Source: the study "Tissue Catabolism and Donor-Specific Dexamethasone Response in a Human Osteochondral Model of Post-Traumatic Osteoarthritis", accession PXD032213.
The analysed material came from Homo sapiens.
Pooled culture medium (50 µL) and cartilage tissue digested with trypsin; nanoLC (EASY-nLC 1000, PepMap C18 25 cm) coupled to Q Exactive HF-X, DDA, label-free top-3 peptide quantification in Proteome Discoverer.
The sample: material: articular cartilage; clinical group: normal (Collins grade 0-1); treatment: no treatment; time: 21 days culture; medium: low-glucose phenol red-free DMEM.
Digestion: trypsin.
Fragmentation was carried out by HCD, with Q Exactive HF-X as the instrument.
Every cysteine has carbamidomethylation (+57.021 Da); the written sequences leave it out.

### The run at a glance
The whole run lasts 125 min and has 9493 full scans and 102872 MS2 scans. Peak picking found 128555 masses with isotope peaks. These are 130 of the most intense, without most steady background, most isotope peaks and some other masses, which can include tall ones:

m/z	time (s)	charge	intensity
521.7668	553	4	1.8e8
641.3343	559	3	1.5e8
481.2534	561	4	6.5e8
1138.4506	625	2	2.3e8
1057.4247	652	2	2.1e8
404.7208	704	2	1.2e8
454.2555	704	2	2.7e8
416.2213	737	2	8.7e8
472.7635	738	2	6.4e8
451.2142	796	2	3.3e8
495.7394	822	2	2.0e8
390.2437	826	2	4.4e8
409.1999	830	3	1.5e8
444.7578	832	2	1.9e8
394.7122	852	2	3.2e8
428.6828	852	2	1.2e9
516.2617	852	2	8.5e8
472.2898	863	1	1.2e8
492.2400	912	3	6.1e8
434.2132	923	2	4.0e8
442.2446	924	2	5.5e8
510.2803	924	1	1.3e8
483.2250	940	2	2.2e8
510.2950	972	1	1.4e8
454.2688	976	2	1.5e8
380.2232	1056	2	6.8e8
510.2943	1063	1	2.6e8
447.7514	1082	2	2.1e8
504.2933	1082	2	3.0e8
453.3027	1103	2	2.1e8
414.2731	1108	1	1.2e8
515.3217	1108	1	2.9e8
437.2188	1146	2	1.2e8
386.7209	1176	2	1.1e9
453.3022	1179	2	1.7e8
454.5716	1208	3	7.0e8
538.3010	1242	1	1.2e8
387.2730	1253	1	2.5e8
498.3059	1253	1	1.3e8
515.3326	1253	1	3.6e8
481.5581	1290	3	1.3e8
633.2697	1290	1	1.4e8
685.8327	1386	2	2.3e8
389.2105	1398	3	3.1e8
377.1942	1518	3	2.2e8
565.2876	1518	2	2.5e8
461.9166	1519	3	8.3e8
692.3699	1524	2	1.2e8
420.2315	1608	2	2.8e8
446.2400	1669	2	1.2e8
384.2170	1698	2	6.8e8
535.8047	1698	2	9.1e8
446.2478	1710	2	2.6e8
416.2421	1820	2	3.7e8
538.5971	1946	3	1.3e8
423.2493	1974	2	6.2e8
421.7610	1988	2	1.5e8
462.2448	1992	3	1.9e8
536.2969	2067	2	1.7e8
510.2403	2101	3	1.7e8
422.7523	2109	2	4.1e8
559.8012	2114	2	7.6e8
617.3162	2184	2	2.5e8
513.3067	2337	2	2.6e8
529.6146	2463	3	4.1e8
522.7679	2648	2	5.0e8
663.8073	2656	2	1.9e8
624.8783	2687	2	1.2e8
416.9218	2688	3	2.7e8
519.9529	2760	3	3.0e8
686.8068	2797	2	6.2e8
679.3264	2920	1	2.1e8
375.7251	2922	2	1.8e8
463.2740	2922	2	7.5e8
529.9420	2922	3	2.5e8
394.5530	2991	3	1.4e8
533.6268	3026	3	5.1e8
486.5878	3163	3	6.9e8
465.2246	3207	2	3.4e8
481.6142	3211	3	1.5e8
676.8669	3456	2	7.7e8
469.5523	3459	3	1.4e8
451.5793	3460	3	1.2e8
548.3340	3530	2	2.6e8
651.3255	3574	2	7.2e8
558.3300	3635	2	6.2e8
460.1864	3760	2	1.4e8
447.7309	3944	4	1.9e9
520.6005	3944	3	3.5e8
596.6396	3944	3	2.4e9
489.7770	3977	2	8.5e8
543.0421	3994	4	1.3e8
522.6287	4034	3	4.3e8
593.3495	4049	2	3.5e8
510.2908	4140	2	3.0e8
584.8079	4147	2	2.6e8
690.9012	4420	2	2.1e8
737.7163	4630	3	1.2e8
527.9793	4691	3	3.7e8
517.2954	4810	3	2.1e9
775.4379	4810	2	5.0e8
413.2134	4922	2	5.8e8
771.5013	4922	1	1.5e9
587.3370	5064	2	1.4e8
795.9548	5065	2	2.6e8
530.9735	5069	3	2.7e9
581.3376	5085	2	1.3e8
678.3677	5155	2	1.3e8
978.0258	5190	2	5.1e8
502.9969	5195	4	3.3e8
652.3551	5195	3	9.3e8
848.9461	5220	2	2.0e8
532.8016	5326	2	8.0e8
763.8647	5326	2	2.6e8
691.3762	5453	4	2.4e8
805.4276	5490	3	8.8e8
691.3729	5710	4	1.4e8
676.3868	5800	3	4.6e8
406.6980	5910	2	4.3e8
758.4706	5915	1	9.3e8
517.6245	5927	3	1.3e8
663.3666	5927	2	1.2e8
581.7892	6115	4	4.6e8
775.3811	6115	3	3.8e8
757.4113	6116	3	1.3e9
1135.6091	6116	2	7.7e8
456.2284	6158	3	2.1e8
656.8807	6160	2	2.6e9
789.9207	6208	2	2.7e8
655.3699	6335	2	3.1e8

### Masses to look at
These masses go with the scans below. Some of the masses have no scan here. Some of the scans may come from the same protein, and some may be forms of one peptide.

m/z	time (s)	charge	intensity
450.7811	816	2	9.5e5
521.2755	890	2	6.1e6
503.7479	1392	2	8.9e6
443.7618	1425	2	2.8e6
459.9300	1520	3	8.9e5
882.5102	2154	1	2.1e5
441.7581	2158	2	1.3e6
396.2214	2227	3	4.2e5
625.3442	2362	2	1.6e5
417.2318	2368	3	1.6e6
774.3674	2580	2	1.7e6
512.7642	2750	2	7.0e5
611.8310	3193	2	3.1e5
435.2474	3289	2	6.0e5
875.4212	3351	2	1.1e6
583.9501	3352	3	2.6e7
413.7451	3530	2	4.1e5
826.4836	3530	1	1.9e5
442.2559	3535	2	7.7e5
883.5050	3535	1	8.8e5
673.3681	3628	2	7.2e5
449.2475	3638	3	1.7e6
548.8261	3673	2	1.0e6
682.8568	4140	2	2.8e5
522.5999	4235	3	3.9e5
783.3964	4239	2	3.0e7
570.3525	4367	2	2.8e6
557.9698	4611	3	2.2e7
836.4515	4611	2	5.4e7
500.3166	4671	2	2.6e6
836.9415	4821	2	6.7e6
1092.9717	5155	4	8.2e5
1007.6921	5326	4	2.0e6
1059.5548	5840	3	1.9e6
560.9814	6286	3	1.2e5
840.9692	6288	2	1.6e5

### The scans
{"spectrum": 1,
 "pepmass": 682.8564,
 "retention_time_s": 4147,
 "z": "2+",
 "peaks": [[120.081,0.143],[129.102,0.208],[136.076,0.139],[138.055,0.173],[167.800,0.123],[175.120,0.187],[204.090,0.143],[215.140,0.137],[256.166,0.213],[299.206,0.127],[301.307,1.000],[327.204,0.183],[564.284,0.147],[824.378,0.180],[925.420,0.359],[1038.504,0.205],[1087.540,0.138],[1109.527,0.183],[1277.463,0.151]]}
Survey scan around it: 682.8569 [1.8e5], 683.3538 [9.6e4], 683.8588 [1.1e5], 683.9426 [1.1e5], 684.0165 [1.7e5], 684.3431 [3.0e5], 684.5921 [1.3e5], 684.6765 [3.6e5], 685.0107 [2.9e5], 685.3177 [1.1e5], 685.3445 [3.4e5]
What each peak is: y1 (175.12); y6 (824.38); y7 (925.42); y8 (1038.50); b3 (256.17); b4 (327.20); a2 (129.10); a4 (299.21); internal-LT (215.14); imm(F) (120.08)
Proposed sequence: VGVALTFNCVER
Conf.: 90%
Lower-ranked matches: none found
Source protein: Cartilage intermediate layer protein 1 (CILP, O75339)

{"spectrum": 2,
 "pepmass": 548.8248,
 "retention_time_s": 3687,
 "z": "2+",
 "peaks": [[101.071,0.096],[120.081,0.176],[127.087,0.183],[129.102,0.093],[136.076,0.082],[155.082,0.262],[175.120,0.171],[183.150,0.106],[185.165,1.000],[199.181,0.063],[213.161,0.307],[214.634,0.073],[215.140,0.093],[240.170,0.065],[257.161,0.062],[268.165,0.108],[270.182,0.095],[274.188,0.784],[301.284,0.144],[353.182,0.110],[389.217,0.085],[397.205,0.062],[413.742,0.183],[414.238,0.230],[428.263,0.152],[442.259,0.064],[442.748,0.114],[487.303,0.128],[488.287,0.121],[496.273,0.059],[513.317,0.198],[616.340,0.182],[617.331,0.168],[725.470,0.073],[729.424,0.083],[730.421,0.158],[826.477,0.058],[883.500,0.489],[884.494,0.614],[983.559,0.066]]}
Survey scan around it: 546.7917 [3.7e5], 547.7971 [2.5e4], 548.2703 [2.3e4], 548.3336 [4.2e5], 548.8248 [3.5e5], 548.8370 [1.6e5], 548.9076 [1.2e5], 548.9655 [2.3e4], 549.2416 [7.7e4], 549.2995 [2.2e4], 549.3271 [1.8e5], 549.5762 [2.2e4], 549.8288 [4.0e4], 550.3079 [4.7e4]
What each peak is: y1 (175.12); y2 (274.19); y3 (389.22); y4 (488.29); y5 (617.33); y6 (730.42); y7^2 (414.24); y8 (884.49); y8^2 (442.75); y9 (983.56); b2 (213.16); b3 (270.18); y2-17 (257.16); a2 (185.17); internal-GP-28 (127.09); internal-GP (155.08); internal-GPL (268.17)
Proposed sequence: IVGPLEVN(+0.98)VR
Conf.: 99%
Lower-ranked matches: none found
Source protein: Cartilage intermediate layer protein 1 (CILP, O75339)

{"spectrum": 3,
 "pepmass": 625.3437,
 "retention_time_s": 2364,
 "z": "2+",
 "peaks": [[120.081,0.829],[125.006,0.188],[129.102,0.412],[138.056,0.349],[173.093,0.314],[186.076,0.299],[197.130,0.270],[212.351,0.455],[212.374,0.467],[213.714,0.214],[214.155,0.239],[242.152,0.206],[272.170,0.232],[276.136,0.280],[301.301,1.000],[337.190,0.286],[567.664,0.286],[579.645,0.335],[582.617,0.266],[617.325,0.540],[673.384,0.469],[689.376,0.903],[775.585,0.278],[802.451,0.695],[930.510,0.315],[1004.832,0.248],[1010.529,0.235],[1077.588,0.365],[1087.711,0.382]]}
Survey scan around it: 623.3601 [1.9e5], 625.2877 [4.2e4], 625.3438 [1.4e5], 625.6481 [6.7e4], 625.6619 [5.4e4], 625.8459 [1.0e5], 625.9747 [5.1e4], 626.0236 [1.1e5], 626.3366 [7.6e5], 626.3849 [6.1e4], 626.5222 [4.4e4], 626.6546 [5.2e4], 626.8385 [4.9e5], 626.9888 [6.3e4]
What each peak is: y2 (272.17); y6 (689.38); y7 (802.45); y8 (930.51); y9 (1077.59); b2 (173.09); imm(F) (120.08)
Proposed sequence: TAFQISMAKPR
Conf.: 99%
Lower-ranked matches: none found
Source protein: Cartilage intermediate layer protein 1 (CILP, O75339)

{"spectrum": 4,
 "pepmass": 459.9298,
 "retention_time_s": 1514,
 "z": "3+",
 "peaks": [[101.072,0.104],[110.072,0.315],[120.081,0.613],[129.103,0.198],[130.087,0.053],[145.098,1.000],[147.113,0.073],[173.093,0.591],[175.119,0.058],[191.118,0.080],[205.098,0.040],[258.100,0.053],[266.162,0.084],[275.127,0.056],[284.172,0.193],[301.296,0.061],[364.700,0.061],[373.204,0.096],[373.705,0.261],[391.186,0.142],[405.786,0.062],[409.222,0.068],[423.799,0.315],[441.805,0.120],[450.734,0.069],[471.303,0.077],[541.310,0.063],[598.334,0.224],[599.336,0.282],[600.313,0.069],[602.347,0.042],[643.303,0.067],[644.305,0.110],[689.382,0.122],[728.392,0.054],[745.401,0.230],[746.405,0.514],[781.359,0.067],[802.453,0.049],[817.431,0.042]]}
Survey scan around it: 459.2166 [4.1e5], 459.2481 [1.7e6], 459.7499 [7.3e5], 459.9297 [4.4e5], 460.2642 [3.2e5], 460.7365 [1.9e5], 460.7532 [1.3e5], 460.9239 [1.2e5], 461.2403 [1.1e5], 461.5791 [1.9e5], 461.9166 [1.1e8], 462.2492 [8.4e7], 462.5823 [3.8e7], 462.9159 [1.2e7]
What each peak is: none made
Proposed sequence: none found

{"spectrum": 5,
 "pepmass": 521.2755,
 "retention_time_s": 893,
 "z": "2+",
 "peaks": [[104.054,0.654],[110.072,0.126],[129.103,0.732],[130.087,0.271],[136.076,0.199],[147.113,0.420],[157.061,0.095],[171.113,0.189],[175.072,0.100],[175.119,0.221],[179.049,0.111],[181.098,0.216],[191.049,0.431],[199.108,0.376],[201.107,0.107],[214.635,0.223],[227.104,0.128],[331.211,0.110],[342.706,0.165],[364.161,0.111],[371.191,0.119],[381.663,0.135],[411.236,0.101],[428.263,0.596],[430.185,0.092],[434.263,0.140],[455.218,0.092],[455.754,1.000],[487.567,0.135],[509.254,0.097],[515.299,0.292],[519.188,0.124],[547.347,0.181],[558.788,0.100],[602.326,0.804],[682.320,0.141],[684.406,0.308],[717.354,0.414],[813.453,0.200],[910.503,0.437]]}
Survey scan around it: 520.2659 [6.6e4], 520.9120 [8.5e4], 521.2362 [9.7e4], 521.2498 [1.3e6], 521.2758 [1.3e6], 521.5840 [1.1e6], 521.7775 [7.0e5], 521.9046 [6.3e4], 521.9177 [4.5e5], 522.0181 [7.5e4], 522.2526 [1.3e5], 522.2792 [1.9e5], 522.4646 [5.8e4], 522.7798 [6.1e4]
What each peak is: y1 (147.11); y4 (434.26); y5 (547.35); y6 (684.41); y6^2 (342.71); y7 (813.45); y8 (910.50); y8^2 (455.75); y1-18 (129.10); y1-17 (130.09); a2 (201.11); internal-PEH (364.16); imm(M) (104.05); imm(H) (110.07)
Proposed sequence: MPEHISTVK
Conf.: 99%
Lower-ranked matches: none found
Source protein: Cartilage intermediate layer protein 1 (CILP, O75339)

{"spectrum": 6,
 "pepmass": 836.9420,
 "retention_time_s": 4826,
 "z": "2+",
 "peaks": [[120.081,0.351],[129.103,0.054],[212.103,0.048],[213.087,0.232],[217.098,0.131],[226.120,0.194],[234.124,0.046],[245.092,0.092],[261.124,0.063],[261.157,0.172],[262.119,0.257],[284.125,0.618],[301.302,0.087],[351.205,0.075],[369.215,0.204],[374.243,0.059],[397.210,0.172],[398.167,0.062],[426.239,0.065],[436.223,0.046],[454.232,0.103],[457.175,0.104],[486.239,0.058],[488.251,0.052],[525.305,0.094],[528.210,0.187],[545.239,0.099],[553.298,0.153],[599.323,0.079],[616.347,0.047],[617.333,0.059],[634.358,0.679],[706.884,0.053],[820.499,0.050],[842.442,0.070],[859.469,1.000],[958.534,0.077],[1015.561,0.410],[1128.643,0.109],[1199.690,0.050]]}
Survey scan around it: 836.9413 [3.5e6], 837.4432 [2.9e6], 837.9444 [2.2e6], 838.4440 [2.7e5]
What each peak is: y2 (261.16); y3 (374.24); y5 (634.36); y7 (859.47); y8 (958.53); y9 (1015.56); y10 (1128.64); y11 (1199.69); b2 (262.12); b5 (545.24); y1-18 (129.10); y5-17 (617.33); y7-17 (842.44); b2-17 (245.09); b4-17 (457.18); b5-17 (528.21); a2 (234.12); internal-NP (212.10); internal-PN(+0.98) (213.09); internal-PQ (226.12); internal-PY (261.12); internal-PN(+0.98)A (284.13); internal-PN(+0.98)AI (397.21); internal-NPN(+0.98)A (398.17); internal-PN(+0.98)AIG (454.23); internal-PQPY (486.24); internal-PYLN (488.25); internal-PN(+0.98)AIGV (553.30); internal-PQPYL (599.32); imm(F) (120.08)
Proposed sequence: FNPN(+0.98)AIGVPQPYLNK
Conf.: 75%
Lower-ranked matches: FN(+0.98)PNAIGVPQPYLNK, probability 15%
Source protein: Cartilage intermediate layer protein 1 (CILP, O75339)

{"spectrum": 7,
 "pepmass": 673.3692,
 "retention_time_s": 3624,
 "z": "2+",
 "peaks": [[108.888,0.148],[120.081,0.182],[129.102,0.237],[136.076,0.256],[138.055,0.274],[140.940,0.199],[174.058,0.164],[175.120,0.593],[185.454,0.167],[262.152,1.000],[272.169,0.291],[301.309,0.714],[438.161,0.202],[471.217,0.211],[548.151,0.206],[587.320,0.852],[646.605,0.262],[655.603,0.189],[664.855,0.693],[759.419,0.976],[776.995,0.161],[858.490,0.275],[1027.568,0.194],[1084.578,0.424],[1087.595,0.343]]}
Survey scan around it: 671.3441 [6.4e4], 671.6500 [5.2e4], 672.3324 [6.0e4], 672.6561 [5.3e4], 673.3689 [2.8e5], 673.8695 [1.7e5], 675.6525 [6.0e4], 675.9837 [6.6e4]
What each peak is: y1 (175.12); y2 (262.15); y5 (587.32); b6 (759.42); b7 (858.49); b9 (1084.58); y4-17 (471.22); precursor-17^2 (664.86); imm(F) (120.08)
Proposed sequence: RLFNLDVPESR
Conf.: 90%
Lower-ranked matches: none found
Source protein: Cartilage intermediate layer protein 1 (CILP, O75339)

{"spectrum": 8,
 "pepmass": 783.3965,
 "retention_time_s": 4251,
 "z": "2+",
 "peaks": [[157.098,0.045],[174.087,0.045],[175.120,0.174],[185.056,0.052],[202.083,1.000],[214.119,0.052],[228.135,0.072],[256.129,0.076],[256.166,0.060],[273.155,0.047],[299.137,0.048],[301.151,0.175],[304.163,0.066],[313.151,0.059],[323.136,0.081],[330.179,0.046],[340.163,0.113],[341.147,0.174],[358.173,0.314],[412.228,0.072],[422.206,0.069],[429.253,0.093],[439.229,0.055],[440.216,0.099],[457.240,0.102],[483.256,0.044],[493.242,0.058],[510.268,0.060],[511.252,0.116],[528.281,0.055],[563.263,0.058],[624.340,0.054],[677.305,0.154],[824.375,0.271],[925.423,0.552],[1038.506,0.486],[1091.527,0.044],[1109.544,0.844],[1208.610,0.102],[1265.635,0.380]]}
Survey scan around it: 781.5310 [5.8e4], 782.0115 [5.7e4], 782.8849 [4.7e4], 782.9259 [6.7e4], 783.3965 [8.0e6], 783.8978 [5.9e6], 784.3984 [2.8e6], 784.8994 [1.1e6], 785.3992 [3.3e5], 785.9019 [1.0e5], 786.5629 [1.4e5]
Relative to scan 1, this peptide measures about 201.08 Da heavier. Recurring here: that scan's y1, y6, y7 and y8. Moved by the same mass: scan 1's b3 to 457.24 (b5 here), b4 to 528.28 (b6 here).
What each peak is: y1 (175.12); y2 (304.16); y4 (563.26); y5 (677.31); y6 (824.38); y7 (925.42); y8 (1038.51); y9 (1109.54); y10 (1208.61); y11 (1265.64); b2 (202.08); b3 (301.15); b4 (358.17); b5 (457.24); b6 (528.28); y9-18 (1091.53); b2-17 (185.06); b4-18 (340.16); b4-17 (341.15); b5-18 (439.23); b5-17 (440.22); b6-18 (510.27); b6-17 (511.25); b7-17 (624.34); a2 (174.09); a3 (273.16); a4 (330.18); internal-VG (157.10); internal-NV (214.12); internal-GVA (228.14); internal-VGV (256.17)
Proposed sequence: SNVGVALTFNCVER
Conf.: 99%
Lower-ranked matches: none found
Source protein: Cartilage intermediate layer protein 1 (CILP, O75339)

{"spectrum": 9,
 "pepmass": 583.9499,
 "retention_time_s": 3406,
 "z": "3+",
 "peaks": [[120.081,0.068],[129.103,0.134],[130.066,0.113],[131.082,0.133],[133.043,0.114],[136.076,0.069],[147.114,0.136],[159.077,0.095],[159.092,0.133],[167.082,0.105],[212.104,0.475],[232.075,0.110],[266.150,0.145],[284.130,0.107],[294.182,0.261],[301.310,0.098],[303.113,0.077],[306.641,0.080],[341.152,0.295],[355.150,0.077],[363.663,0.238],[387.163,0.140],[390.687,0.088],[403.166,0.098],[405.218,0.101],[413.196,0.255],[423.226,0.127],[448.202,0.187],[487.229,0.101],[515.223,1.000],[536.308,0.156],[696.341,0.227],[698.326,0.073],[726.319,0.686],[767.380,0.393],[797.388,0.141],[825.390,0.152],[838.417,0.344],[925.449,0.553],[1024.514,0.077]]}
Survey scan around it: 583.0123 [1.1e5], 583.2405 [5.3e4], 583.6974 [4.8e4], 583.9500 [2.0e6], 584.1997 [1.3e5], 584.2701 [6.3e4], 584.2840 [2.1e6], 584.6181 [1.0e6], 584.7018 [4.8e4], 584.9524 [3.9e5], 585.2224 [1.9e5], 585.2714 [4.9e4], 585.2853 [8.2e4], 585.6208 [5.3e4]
What each peak is: y1 (147.11); y2 (294.18); y3 (423.23); y4 (536.31); y5 (696.34); y6 (767.38); y7 (838.42); y8 (925.45); y9 (1024.51); b3 (387.16); b4 (515.22); b5^2 (306.64); b6 (726.32); b6^2 (363.66); b7 (825.39); b7^2 (413.20); y1-18 (129.10); y3-18 (405.22); b6-17^2 (355.15); b8-17^2 (448.20); a4 (487.23); a6 (698.33); a7 (797.39); internal-SA-28 (131.08); internal-SA (159.08); internal-PN (212.10); internal-AC (232.08); internal-AAC (303.11); internal-CLE (403.17); imm(F) (120.08); imm(C(cam)) (133.04)
Proposed sequence: DRDQPNVSAACLEFK
Conf.: 99%
Lower-ranked matches: none found
Source protein: Cartilage intermediate layer protein 1 (CILP, O75339)

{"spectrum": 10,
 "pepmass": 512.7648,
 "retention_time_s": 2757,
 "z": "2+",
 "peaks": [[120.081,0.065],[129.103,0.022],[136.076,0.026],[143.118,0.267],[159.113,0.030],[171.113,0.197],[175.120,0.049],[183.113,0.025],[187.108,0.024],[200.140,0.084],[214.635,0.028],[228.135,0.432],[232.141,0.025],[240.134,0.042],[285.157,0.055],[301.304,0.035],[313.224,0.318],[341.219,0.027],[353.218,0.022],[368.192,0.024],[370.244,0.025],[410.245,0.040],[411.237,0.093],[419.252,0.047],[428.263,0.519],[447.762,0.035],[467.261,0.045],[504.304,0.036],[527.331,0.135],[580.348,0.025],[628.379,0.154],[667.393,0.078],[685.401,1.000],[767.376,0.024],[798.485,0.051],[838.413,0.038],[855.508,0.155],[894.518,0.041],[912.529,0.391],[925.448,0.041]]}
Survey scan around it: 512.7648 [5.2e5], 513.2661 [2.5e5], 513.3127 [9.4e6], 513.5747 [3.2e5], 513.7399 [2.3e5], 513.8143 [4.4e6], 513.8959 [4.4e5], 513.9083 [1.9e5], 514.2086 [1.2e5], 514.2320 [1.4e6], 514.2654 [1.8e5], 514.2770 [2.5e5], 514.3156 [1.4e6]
Relative to scan 9, this peptide measures about 725.31 Da lighter. Shared peaks include that scan's y6, y7 and y8.
What each peak is: y6 (767.38); y7 (838.41); y8 (925.45); b2 (187.11); y1-18 (129.10); b3-18 (240.13); a2 (159.11); imm(F) (120.08)
Proposed sequence: VSAACLEFK
Conf.: 60%
Lower-ranked matches: none found
Source protein: Cartilage intermediate layer protein 1 (CILP, O75339), if the peptide is right

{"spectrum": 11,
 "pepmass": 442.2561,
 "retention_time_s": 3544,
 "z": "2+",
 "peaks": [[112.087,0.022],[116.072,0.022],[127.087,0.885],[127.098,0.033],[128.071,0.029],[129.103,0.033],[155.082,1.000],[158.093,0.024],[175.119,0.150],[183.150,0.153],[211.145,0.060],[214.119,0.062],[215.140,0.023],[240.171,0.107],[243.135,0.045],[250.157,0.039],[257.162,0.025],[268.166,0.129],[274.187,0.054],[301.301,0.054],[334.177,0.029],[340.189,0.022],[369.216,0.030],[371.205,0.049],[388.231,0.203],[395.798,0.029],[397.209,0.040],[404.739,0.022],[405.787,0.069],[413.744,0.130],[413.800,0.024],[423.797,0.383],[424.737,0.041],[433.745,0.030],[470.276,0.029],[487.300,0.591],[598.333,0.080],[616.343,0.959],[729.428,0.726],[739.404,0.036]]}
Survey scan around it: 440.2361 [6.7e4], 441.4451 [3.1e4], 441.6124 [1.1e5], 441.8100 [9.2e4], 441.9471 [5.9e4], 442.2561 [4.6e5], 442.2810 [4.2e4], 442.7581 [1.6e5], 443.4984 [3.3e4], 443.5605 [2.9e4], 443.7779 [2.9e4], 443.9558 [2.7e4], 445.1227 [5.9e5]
What each peak is: y1 (175.12); y2 (274.19); y3 (388.23); y4 (487.30); y5 (616.34); y6 (729.43); y7^2 (413.74); b2 (155.08); b3 (268.17); b4 (397.21); y1-17 (158.09); y2-17 (257.16); y3-17 (371.21); y4-17 (470.28); y5-18 (598.33); y7-18^2 (404.74); b3-18 (250.16); a2 (127.09); a3 (240.17); a4 (369.22); precursor-17^2 (433.75); internal-PL-28 (183.15); internal-PL (211.15); internal-VN (214.12); internal-LE-28 (215.14); internal-LE (243.14); internal-PLE (340.19); imm(R-17) (112.09)
Proposed sequence: GPLEVNVR
Conf.: 99%
Lower-ranked matches: none found
Source protein: Cartilage intermediate layer protein 1 (CILP, O75339)

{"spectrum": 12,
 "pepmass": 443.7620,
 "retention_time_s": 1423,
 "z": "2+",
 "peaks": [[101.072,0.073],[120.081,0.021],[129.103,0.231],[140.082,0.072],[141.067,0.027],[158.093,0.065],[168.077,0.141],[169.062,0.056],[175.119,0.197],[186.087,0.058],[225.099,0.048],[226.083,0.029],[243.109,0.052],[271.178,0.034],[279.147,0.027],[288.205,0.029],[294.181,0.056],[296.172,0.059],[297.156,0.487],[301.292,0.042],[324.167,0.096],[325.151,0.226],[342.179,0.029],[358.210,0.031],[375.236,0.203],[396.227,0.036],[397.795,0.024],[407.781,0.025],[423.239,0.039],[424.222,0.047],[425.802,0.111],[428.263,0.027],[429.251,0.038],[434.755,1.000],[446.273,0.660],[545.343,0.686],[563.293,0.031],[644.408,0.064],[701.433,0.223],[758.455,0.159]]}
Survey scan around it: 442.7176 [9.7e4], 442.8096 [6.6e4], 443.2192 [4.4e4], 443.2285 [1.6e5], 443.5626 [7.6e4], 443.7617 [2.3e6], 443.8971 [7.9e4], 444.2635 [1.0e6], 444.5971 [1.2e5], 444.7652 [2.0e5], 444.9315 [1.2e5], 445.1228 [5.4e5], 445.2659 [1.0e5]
What each peak is: y1 (175.12); y2 (288.21); y3 (375.24); y4 (446.27); y5 (545.34); y6 (644.41); y7 (701.43); y8 (758.46); b2 (186.09); b3 (243.11); b4 (342.18); y2-17 (271.18); y3-17 (358.21); y4-18 (428.26); y4-17 (429.25); b2-18 (168.08); b2-17 (169.06); b3-18 (225.10); b3-17 (226.08); b4-18 (324.17); b4-17 (325.15); b5-18 (423.24); b5-17 (424.22); a1 (101.07); a2 (158.09); precursor-18^2 (434.76)
Proposed sequence: QGGVVASLR
Conf.: 99%
Lower-ranked matches: none found
Source protein: Cartilage intermediate layer protein 1 (CILP, O75339)

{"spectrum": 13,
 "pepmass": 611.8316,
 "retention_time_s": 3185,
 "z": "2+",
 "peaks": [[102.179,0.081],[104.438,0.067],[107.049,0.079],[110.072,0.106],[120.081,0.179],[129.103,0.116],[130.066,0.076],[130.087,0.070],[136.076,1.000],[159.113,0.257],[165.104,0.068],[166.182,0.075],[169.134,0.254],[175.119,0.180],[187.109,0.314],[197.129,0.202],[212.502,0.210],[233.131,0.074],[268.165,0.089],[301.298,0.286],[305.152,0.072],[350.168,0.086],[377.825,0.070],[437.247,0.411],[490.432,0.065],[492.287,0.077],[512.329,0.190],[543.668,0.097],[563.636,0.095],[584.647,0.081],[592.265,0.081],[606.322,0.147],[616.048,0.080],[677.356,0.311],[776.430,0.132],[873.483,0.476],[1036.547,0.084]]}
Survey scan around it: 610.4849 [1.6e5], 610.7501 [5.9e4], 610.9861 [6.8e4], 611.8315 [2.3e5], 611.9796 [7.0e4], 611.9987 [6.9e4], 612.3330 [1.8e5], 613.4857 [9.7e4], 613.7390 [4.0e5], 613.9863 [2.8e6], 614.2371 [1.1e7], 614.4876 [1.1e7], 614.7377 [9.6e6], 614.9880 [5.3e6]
What each peak is: y4 (492.29); y6 (606.32); y7 (677.36); y8 (776.43); y9 (873.48); y9^2 (437.25); y10 (1036.55); b2 (187.11); b3 (350.17); y1-18 (129.10); y1-17 (130.09); a2 (159.11); internal-PV-28 (169.13); internal-PV (197.13); internal-PVA (268.17); imm(F) (120.08); imm(Y) (136.08)
Proposed sequence: SVYPVAGGPTFK
Conf.: 99%
Lower-ranked matches: none found
Source protein: Semaphorin-3D (SEMA3D, O95025)

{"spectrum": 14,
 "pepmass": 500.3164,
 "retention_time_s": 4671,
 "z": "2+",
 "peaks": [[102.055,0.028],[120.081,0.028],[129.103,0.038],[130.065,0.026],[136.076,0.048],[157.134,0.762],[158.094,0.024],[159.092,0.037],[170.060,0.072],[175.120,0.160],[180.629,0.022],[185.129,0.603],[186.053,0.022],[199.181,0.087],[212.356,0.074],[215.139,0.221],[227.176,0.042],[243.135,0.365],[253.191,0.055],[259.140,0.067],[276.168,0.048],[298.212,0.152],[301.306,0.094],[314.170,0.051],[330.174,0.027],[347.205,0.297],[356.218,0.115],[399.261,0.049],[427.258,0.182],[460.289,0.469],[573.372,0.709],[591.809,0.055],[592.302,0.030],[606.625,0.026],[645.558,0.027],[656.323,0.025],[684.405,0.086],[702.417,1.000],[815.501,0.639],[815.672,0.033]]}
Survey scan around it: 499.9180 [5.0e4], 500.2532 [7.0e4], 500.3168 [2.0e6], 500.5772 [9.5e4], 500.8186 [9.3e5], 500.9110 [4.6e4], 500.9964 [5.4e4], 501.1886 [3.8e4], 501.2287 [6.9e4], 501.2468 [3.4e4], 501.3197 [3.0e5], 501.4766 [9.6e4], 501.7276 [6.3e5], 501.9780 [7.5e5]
What each peak is: y1 (175.12); y2 (276.17); y3 (347.21); y4 (460.29); y5 (573.37); y6 (702.42); y7 (815.50); b2 (185.13); b3 (298.21); b4 (427.26); y1-17 (158.09); y2-17 (259.14); y6-18 (684.41); a2 (157.13); a4 (399.26); internal-LI-28 (199.18); internal-IE-28 (215.14); internal-LI (227.18); internal-IE (243.14); internal-LIE (356.22); imm(E) (102.06)
Proposed sequence: ALIEILATR
Conf.: 99%
Lower-ranked matches: none found
Source protein: Annexin A6 (ANXA6, P08133)

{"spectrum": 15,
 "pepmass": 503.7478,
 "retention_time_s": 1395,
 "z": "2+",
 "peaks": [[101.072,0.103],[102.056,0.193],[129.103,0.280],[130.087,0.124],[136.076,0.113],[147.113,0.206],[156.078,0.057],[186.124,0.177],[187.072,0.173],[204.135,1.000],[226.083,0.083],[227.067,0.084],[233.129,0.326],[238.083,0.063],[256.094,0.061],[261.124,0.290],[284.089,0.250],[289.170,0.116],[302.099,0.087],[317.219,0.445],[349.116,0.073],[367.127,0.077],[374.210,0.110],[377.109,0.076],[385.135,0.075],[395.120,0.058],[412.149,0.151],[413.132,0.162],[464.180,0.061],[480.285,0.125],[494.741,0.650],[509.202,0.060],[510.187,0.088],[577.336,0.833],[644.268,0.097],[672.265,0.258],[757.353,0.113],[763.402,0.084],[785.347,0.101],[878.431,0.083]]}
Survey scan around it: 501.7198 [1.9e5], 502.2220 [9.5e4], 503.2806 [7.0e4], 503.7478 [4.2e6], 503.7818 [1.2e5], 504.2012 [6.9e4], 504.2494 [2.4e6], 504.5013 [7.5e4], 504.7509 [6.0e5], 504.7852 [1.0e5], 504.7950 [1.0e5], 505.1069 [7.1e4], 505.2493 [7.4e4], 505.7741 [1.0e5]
What each peak is: y1 (147.11); y2 (204.14); y3 (317.22); y4 (480.29); y5 (577.34); y5^2 (289.17); y7 (763.40); y8 (878.43); y1-18 (129.10); y1-17 (130.09); y2-18 (186.12); b2-18 (226.08); b2-17 (227.07); b3-17 (284.09); b4-18 (412.15); b4-17 (413.13); b5-18 (509.20); b5-17 (510.19); b6-18 (672.27); b7-18 (785.35); a1 (101.07); precursor-18^2 (494.74); internal-GE (187.07); internal-PY-28 (233.13); internal-PY (261.12); internal-N(+0.98)GE (302.10); internal-PYI (374.21); imm(E) (102.06); imm(Y) (136.08)
Proposed sequence: QN(+0.98)GEPYIGK
Conf.: 99%
Lower-ranked matches: none found
Source protein: Cartilage intermediate layer protein 1 (CILP, O75339)

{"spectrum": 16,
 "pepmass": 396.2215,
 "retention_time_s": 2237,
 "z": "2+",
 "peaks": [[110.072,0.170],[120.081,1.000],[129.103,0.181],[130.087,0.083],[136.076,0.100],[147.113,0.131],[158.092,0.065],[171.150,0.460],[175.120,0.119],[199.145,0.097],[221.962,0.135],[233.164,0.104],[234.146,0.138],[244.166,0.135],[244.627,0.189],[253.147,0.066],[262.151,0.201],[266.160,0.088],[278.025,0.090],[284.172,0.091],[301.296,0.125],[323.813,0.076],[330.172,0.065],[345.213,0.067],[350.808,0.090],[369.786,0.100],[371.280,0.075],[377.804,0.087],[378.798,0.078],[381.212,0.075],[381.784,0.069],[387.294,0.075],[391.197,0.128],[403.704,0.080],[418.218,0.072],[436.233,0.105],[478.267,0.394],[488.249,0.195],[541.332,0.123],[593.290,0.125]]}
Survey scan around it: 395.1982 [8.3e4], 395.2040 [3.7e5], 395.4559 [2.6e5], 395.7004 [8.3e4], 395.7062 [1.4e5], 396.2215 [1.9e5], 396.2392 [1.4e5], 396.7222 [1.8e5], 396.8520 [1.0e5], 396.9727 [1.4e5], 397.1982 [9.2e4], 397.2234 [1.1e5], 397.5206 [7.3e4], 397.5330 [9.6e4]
What each peak is: y1 (147.11); y2 (234.15); y3 (381.21); y4 (478.27); y5 (593.29); b2 (199.15); y1-18 (129.10); y1-17 (130.09); a2 (171.15); imm(F) (120.08)
Proposed sequence: VVDPFSK
Conf.: 85%
Lower-ranked matches: none found
Source protein: Small ribosomal subunit protein eS1 (RPS3A, P61247)

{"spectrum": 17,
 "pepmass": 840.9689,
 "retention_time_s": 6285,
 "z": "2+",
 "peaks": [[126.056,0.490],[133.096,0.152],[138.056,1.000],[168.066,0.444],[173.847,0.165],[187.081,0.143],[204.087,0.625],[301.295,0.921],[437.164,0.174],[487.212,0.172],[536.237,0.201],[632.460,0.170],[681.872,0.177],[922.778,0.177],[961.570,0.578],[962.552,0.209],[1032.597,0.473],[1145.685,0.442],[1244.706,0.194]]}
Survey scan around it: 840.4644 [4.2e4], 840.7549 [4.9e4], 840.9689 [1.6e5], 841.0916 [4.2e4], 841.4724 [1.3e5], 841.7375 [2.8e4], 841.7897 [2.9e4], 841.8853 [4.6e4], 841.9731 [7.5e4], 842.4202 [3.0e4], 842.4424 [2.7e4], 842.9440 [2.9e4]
What each peak is: y9 (961.57); y10 (1032.60); y11 (1145.69); b4 (437.16); b5 (536.24)
Proposed sequence: SSDFVLAGTVITTITR
Conf.: 90%
Lower-ranked matches: none found
Source protein: Procollagen C-endopeptidase enhancer 2 (PCOLCE2, Q9UKZ9)

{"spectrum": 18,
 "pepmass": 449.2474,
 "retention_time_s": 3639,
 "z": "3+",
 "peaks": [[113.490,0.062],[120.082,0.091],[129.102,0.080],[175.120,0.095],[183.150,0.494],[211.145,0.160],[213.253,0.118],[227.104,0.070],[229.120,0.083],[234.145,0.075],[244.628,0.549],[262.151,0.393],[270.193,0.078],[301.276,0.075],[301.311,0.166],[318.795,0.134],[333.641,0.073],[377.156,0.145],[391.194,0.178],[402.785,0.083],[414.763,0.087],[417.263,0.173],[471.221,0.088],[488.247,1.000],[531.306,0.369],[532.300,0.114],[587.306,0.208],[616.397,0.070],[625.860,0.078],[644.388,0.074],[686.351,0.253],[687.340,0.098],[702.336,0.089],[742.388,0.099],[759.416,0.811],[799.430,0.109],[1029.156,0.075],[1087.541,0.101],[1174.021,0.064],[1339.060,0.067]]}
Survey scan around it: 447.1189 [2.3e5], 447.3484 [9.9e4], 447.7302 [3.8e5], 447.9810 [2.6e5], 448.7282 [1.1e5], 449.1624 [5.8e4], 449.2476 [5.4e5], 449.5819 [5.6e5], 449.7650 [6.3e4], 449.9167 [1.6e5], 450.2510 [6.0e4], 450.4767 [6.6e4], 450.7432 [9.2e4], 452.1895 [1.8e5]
Same neutral mass as scan 7, in a different charge state and at about the same time. The peaks in common include that scan's b6, y1 and y2.
What each peak is: y1 (175.12); y2 (262.15); y3 (391.19); y4 (488.25); y4^2 (244.63); y6 (702.34); b2 (270.19); b3 (417.26); b4 (531.31); b5 (644.39); b6 (759.42); y4-17 (471.22); b6-17 (742.39); a5 (616.40); internal-PE (227.10); internal-LD (229.12); imm(F) (120.08)
Proposed sequence: RLFNLDVPESR
Conf.: 99%
Lower-ranked matches: none found
Source protein: Cartilage intermediate layer protein 1 (CILP, O75339)

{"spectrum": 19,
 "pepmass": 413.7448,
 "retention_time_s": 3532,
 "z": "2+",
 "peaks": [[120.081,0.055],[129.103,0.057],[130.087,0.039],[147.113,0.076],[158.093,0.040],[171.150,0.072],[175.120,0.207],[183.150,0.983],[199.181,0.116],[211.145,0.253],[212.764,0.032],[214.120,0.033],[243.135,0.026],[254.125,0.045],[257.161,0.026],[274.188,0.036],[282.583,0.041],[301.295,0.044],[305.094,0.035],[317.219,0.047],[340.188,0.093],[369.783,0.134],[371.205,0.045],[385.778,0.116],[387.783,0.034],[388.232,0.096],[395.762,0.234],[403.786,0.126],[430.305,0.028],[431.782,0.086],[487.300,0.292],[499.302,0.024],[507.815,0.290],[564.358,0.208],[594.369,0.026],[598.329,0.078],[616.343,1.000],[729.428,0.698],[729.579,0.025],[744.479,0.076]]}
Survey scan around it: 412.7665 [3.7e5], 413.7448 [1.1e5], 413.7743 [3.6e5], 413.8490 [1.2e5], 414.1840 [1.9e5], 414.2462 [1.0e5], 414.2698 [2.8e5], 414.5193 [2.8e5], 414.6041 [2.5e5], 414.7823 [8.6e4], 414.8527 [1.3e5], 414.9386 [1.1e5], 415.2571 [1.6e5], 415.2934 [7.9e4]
Relative to scan 11, this peptide measures about 57.02 Da lighter. The peaks in common include scan 11's y1, y2, y3, y4, y5 and y6. Shifted by that mass: that scan's b3 to 211.15 (b2 here), b4 to 340.19 (b3 here).
What each peak is: y1 (175.12); y2 (274.19); y3 (388.23); y4 (487.30); y5 (616.34); y6 (729.43); b2 (211.15); b3 (340.19); y1-17 (158.09); y2-17 (257.16); y3-17 (371.21); y5-18 (598.33); a2 (183.15); internal-VN (214.12); internal-LE (243.14)
Proposed sequence: PLEVNVR
Conf.: 99%
Lower-ranked matches: none found
Source protein: Cartilage intermediate layer protein 1 (CILP, O75339)

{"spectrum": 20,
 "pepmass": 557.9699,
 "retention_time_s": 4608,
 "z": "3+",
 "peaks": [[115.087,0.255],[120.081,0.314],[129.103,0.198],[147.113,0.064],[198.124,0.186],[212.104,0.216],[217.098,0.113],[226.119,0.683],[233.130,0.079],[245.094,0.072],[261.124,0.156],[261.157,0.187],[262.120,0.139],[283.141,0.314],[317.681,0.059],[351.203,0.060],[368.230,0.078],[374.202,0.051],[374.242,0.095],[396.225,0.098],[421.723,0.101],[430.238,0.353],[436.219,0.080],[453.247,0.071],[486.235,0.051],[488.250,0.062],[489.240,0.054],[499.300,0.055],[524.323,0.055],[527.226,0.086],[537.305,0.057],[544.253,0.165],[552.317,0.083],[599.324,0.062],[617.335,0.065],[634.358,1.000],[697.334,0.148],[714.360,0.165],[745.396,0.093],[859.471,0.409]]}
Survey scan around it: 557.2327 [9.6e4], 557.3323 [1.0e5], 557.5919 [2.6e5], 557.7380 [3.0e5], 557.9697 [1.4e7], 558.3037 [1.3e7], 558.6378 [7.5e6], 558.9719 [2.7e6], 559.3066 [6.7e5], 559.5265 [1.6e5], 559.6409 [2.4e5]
What each peak is: y1 (147.11); y2 (261.16); y3 (374.24); y4 (537.31); y5 (634.36); y5^2 (317.68); y7 (859.47); y7^2 (430.24); b2 (262.12); b5 (544.25); b7 (714.36); y1-18 (129.10); y5-17 (617.34); y6-17 (745.40); y7-17^2 (421.72); b2-17 (245.09); b5-17 (527.23); b7-17 (697.33); internal-PQ-28 (198.12); internal-NP (212.10); internal-PQ (226.12); internal-PY-28 (233.13); internal-PY (261.12); internal-PNA (283.14); internal-PNAI (396.23); internal-PNAIG (453.25); internal-PQPY (486.24); internal-PYLN (488.25); internal-PNAIGV (552.32); internal-PQPYL (599.32); imm(F) (120.08)
Proposed sequence: FNPNAIGVPQPYLNK
Conf.: 99%
Lower-ranked matches: none found
Source protein: Cartilage intermediate layer protein 1 (CILP, O75339)

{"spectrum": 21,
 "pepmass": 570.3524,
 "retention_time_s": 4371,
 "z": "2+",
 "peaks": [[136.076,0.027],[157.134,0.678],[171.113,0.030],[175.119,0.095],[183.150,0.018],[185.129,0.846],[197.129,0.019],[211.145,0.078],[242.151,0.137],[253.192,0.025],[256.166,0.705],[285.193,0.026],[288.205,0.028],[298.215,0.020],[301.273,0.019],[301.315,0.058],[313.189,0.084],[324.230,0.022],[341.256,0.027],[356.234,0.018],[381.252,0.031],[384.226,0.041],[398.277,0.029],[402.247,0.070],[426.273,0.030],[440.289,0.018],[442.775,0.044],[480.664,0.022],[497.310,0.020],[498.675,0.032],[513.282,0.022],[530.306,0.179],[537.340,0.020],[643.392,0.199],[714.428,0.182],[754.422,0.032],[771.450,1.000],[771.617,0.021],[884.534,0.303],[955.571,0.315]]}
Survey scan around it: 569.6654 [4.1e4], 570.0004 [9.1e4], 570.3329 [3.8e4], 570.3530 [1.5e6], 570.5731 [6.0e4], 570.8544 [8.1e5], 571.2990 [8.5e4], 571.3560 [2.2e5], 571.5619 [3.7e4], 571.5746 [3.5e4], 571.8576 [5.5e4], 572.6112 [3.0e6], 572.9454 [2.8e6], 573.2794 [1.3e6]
What each peak is: y1 (175.12); y2 (288.21); y3 (402.25); y4 (530.31); y5 (643.39); y6 (714.43); y7 (771.45); y8 (884.53); y8^2 (442.78); y9 (955.57); b2 (185.13); b3 (256.17); b5 (426.27); b6 (497.31); y4-17 (513.28); y7-17 (754.42); a2 (157.13); a5 (398.28); internal-LG (171.11); internal-LQ (242.15); internal-LAL (298.22); internal-ALQ (313.19)
Proposed sequence: ALALGALQNIR
Conf.: 99%
Lower-ranked matches: none found
Source protein: Collagen alpha-1(XII) chain (COL12A1, Q99715)

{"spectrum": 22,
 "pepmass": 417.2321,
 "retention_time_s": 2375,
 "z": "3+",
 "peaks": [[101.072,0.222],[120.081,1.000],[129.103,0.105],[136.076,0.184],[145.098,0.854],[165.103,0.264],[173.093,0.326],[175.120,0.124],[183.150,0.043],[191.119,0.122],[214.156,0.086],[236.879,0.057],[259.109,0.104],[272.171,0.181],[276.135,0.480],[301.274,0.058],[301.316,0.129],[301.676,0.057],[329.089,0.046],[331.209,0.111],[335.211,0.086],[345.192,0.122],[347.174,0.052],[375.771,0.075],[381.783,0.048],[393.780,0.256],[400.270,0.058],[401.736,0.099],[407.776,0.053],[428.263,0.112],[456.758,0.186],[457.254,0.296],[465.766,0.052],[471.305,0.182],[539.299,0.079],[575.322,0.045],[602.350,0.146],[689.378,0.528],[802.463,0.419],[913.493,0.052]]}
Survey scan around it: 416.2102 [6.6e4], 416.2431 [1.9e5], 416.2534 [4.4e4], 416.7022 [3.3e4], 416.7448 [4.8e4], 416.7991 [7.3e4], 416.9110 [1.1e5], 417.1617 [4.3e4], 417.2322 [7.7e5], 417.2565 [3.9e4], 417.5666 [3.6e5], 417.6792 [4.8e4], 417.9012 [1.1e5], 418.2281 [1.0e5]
Same neutral mass as scan 3, at another charge and at about the same time. Recurring here: scan 3's b2, y2, y6 and y7.
What each peak is: y1 (175.12); y2 (272.17); y3 (400.27); y4 (471.31); y5 (602.35); y5^2 (301.68); y6 (689.38); y6^2 (345.19); y7 (802.46); y7^2 (401.74); y8^2 (465.77); y9^2 (539.30); b2 (173.09); y8-17 (913.49); y8-18^2 (456.76); y8-17^2 (457.25); a2 (145.10); internal-FQ (276.14); internal-AFQ (347.17); imm(Q) (101.07); imm(F) (120.08)
Proposed sequence: TAFQISMAKPR
Conf.: 99%
Lower-ranked matches: none found
Source protein: Cartilage intermediate layer protein 1 (CILP, O75339)

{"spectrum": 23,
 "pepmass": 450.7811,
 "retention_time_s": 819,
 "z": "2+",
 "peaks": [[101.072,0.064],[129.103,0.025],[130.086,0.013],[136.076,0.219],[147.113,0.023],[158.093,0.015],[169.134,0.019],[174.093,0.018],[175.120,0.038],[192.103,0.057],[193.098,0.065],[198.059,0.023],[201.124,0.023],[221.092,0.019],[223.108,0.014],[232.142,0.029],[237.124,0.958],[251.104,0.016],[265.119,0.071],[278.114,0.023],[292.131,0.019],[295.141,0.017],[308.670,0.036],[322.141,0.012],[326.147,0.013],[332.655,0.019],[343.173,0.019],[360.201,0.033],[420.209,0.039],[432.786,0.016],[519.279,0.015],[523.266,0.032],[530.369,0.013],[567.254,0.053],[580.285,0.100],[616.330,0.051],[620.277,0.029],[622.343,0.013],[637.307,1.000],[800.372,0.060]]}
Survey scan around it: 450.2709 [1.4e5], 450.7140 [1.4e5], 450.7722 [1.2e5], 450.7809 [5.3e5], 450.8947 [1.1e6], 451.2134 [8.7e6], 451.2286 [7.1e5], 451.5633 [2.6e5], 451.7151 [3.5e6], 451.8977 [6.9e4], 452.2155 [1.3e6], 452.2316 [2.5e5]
What each peak is: y1 (147.11); y5 (530.37); y1-18 (129.10); y1-17 (130.09); a1 (101.07)
Proposed sequence: QELAAIKK
Conf.: 35%
Lower-ranked matches: none found
Source protein: Collagen alpha-1(XII) chain (COL12A1, Q99715), if the peptide is right

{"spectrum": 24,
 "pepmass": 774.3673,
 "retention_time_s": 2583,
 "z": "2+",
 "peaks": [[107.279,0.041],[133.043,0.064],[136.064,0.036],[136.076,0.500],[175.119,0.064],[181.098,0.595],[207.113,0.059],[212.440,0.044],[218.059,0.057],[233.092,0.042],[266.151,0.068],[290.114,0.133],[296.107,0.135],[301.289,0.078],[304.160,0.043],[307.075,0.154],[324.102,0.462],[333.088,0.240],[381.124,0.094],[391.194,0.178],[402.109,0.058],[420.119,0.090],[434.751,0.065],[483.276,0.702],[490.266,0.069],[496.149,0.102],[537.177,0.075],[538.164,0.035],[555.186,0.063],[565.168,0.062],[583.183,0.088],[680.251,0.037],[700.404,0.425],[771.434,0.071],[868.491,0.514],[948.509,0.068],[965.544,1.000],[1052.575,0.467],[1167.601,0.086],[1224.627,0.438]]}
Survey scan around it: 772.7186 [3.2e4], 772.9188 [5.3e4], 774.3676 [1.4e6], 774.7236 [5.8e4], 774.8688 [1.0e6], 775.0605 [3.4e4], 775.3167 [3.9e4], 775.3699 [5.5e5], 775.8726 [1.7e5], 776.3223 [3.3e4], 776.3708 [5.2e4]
What each peak is: y1 (175.12); y2 (304.16); y3 (391.19); y4 (490.27); y6 (700.40); y7 (771.43); y8 (868.49); y8^2 (434.75); y9 (965.54); y9^2 (483.28); y10 (1052.58); y11 (1167.60); y12 (1224.63); b2 (324.10); b3 (381.12); b4 (496.15); b5 (583.18); y9-17 (948.51); b5-18 (565.17); a2 (296.11); a5 (555.19); internal-CG (218.06); internal-PPA (266.15); internal-CGD (333.09); internal-CGDS (420.12); imm(C(cam)) (133.04); imm(Y) (136.08)
Proposed sequence: YCGDSPPAPIVSER
Conf.: 99%
Lower-ranked matches: none found
Source protein: Procollagen C-endopeptidase enhancer 2 (PCOLCE2, Q9UKZ9)

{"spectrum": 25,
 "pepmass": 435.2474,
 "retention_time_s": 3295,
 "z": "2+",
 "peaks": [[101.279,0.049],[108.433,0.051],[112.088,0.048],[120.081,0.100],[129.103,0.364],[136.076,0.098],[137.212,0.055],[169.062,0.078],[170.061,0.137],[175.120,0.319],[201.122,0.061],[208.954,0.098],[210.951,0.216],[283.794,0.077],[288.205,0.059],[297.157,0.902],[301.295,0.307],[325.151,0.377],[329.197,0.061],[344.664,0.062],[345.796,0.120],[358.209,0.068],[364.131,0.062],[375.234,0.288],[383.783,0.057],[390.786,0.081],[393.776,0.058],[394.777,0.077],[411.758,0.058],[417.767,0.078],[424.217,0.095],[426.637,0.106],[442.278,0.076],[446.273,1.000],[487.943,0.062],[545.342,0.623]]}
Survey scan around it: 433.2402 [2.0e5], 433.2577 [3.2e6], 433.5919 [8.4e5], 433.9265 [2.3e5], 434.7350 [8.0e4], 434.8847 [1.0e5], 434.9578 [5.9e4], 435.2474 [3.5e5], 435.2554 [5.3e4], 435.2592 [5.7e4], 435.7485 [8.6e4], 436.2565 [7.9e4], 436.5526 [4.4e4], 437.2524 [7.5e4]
Compared with scan 12, this peptide measures about 17.03 Da lighter. Shared peaks include scan 12's y1, y2, y3, y4 and y5. Moved by the same mass: that scan's b2 to 169.06, b4 to 325.15.
What each peak is: y1 (175.12); y2 (288.21); y3 (375.23); y4 (446.27); y5 (545.34); b2 (169.06); b4 (325.15); b5 (424.22); y3-17 (358.21); a4 (297.16); internal-SL (201.12); imm(R-17) (112.09)
Proposed sequence: (-17.03)-QGGVVASLR
Conf.: 99%
Lower-ranked matches: none found
Source protein: Cartilage intermediate layer protein 1 (CILP, O75339)

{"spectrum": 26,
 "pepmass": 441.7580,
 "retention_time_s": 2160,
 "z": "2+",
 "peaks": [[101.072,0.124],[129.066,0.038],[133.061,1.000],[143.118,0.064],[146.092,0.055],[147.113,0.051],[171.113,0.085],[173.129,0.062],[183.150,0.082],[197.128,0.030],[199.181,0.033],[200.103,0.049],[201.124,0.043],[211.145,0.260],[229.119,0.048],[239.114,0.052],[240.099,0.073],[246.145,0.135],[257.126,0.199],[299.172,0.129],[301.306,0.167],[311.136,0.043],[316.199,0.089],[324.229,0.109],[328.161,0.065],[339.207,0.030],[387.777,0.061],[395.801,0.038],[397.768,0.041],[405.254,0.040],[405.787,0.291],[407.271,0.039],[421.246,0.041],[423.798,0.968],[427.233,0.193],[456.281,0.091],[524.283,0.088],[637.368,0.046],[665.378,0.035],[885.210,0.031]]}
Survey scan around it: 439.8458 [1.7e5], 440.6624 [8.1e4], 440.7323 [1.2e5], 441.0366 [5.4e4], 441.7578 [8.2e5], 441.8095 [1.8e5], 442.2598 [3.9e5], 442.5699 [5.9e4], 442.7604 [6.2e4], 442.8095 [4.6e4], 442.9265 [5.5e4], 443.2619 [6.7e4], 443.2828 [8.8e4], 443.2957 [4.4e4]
What each peak is: y1 (133.06); y2 (246.15); y4 (456.28); b2 (171.11); b3 (299.17); b4 (427.23); b5 (524.28); b6 (637.37); y2-17 (229.12); a2 (143.12); internal-PLI (324.23); internal-AQQ (328.16); imm(Q) (101.07)
Proposed sequence: VAQQPLIN
Conf.: 99%
Lower-ranked matches: none found
Source protein: Cartilage intermediate layer protein 1 (CILP, O75339)

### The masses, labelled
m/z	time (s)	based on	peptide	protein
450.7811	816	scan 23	QELAAIKK (only a guess)	COL12A1, if the peptide is right
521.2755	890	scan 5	MPEHISTVK	CILP
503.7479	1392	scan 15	QN(+0.98)GEPYIGK	CILP
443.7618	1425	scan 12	QGGVVASLR	CILP
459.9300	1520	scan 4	unassigned	-
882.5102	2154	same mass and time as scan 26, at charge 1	VAQQPLIN	CILP
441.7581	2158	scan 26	VAQQPLIN	CILP
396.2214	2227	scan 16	VVDPFSK	RPS3A
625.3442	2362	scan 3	TAFQISMAKPR	CILP
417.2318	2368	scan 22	TAFQISMAKPR	CILP
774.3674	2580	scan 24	YCGDSPPAPIVSER	PCOLCE2
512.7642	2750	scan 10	VSAACLEFK (uncertain)	CILP, if the peptide is right
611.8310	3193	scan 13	SVYPVAGGPTFK	SEMA3D
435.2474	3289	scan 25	(-17.03)-QGGVVASLR	CILP
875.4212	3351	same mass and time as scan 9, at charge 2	DRDQPNVSAACLEFK	CILP
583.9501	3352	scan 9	DRDQPNVSAACLEFK	CILP
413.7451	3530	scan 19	PLEVNVR	CILP
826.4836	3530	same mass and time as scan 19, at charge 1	PLEVNVR	CILP
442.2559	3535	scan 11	GPLEVNVR	CILP
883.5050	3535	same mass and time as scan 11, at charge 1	GPLEVNVR	CILP
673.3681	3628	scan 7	RLFNLDVPESR	CILP
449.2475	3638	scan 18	RLFNLDVPESR	CILP
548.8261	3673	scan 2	IVGPLEVN(+0.98)VR	CILP
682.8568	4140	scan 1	VGVALTFNCVER	CILP
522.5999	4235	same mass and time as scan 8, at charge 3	SNVGVALTFNCVER	CILP
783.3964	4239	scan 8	SNVGVALTFNCVER	CILP
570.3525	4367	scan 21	ALALGALQNIR	COL12A1
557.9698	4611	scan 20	FNPNAIGVPQPYLNK	CILP
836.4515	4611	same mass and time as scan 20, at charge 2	FNPNAIGVPQPYLNK	CILP
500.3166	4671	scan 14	ALIEILATR	ANXA6
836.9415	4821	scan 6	FNPN(+0.98)AIGVPQPYLNK (site uncertain)	CILP
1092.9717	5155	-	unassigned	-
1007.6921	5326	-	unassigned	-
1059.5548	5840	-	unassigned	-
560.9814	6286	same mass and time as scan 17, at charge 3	SSDFVLAGTVITTITR	PCOLCE2
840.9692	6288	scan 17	SSDFVLAGTVITTITR	PCOLCE2

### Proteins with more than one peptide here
- Scans 1, 2, 3, 5, 6, 7, 8, 9, 11, 12, 15, 18, 19, 20, 22, 25 and 26: 13 peptides of Cartilage intermediate layer protein 1 (CILP, O75339). These scans cover residues 611-619, 689-697, 740-750, 842-856, 872-882, 960-969, 995-1009, 1109-1122, 1165-1173 and 1177-1184 of its 1184 residues. Scan 10 may belong here too.
- Scans 17 and 24: 2 peptides of Procollagen C-endopeptidase enhancer 2 (PCOLCE2, Q9UKZ9). These scans cover residues 230-243 and 313-328 of its 415 residues.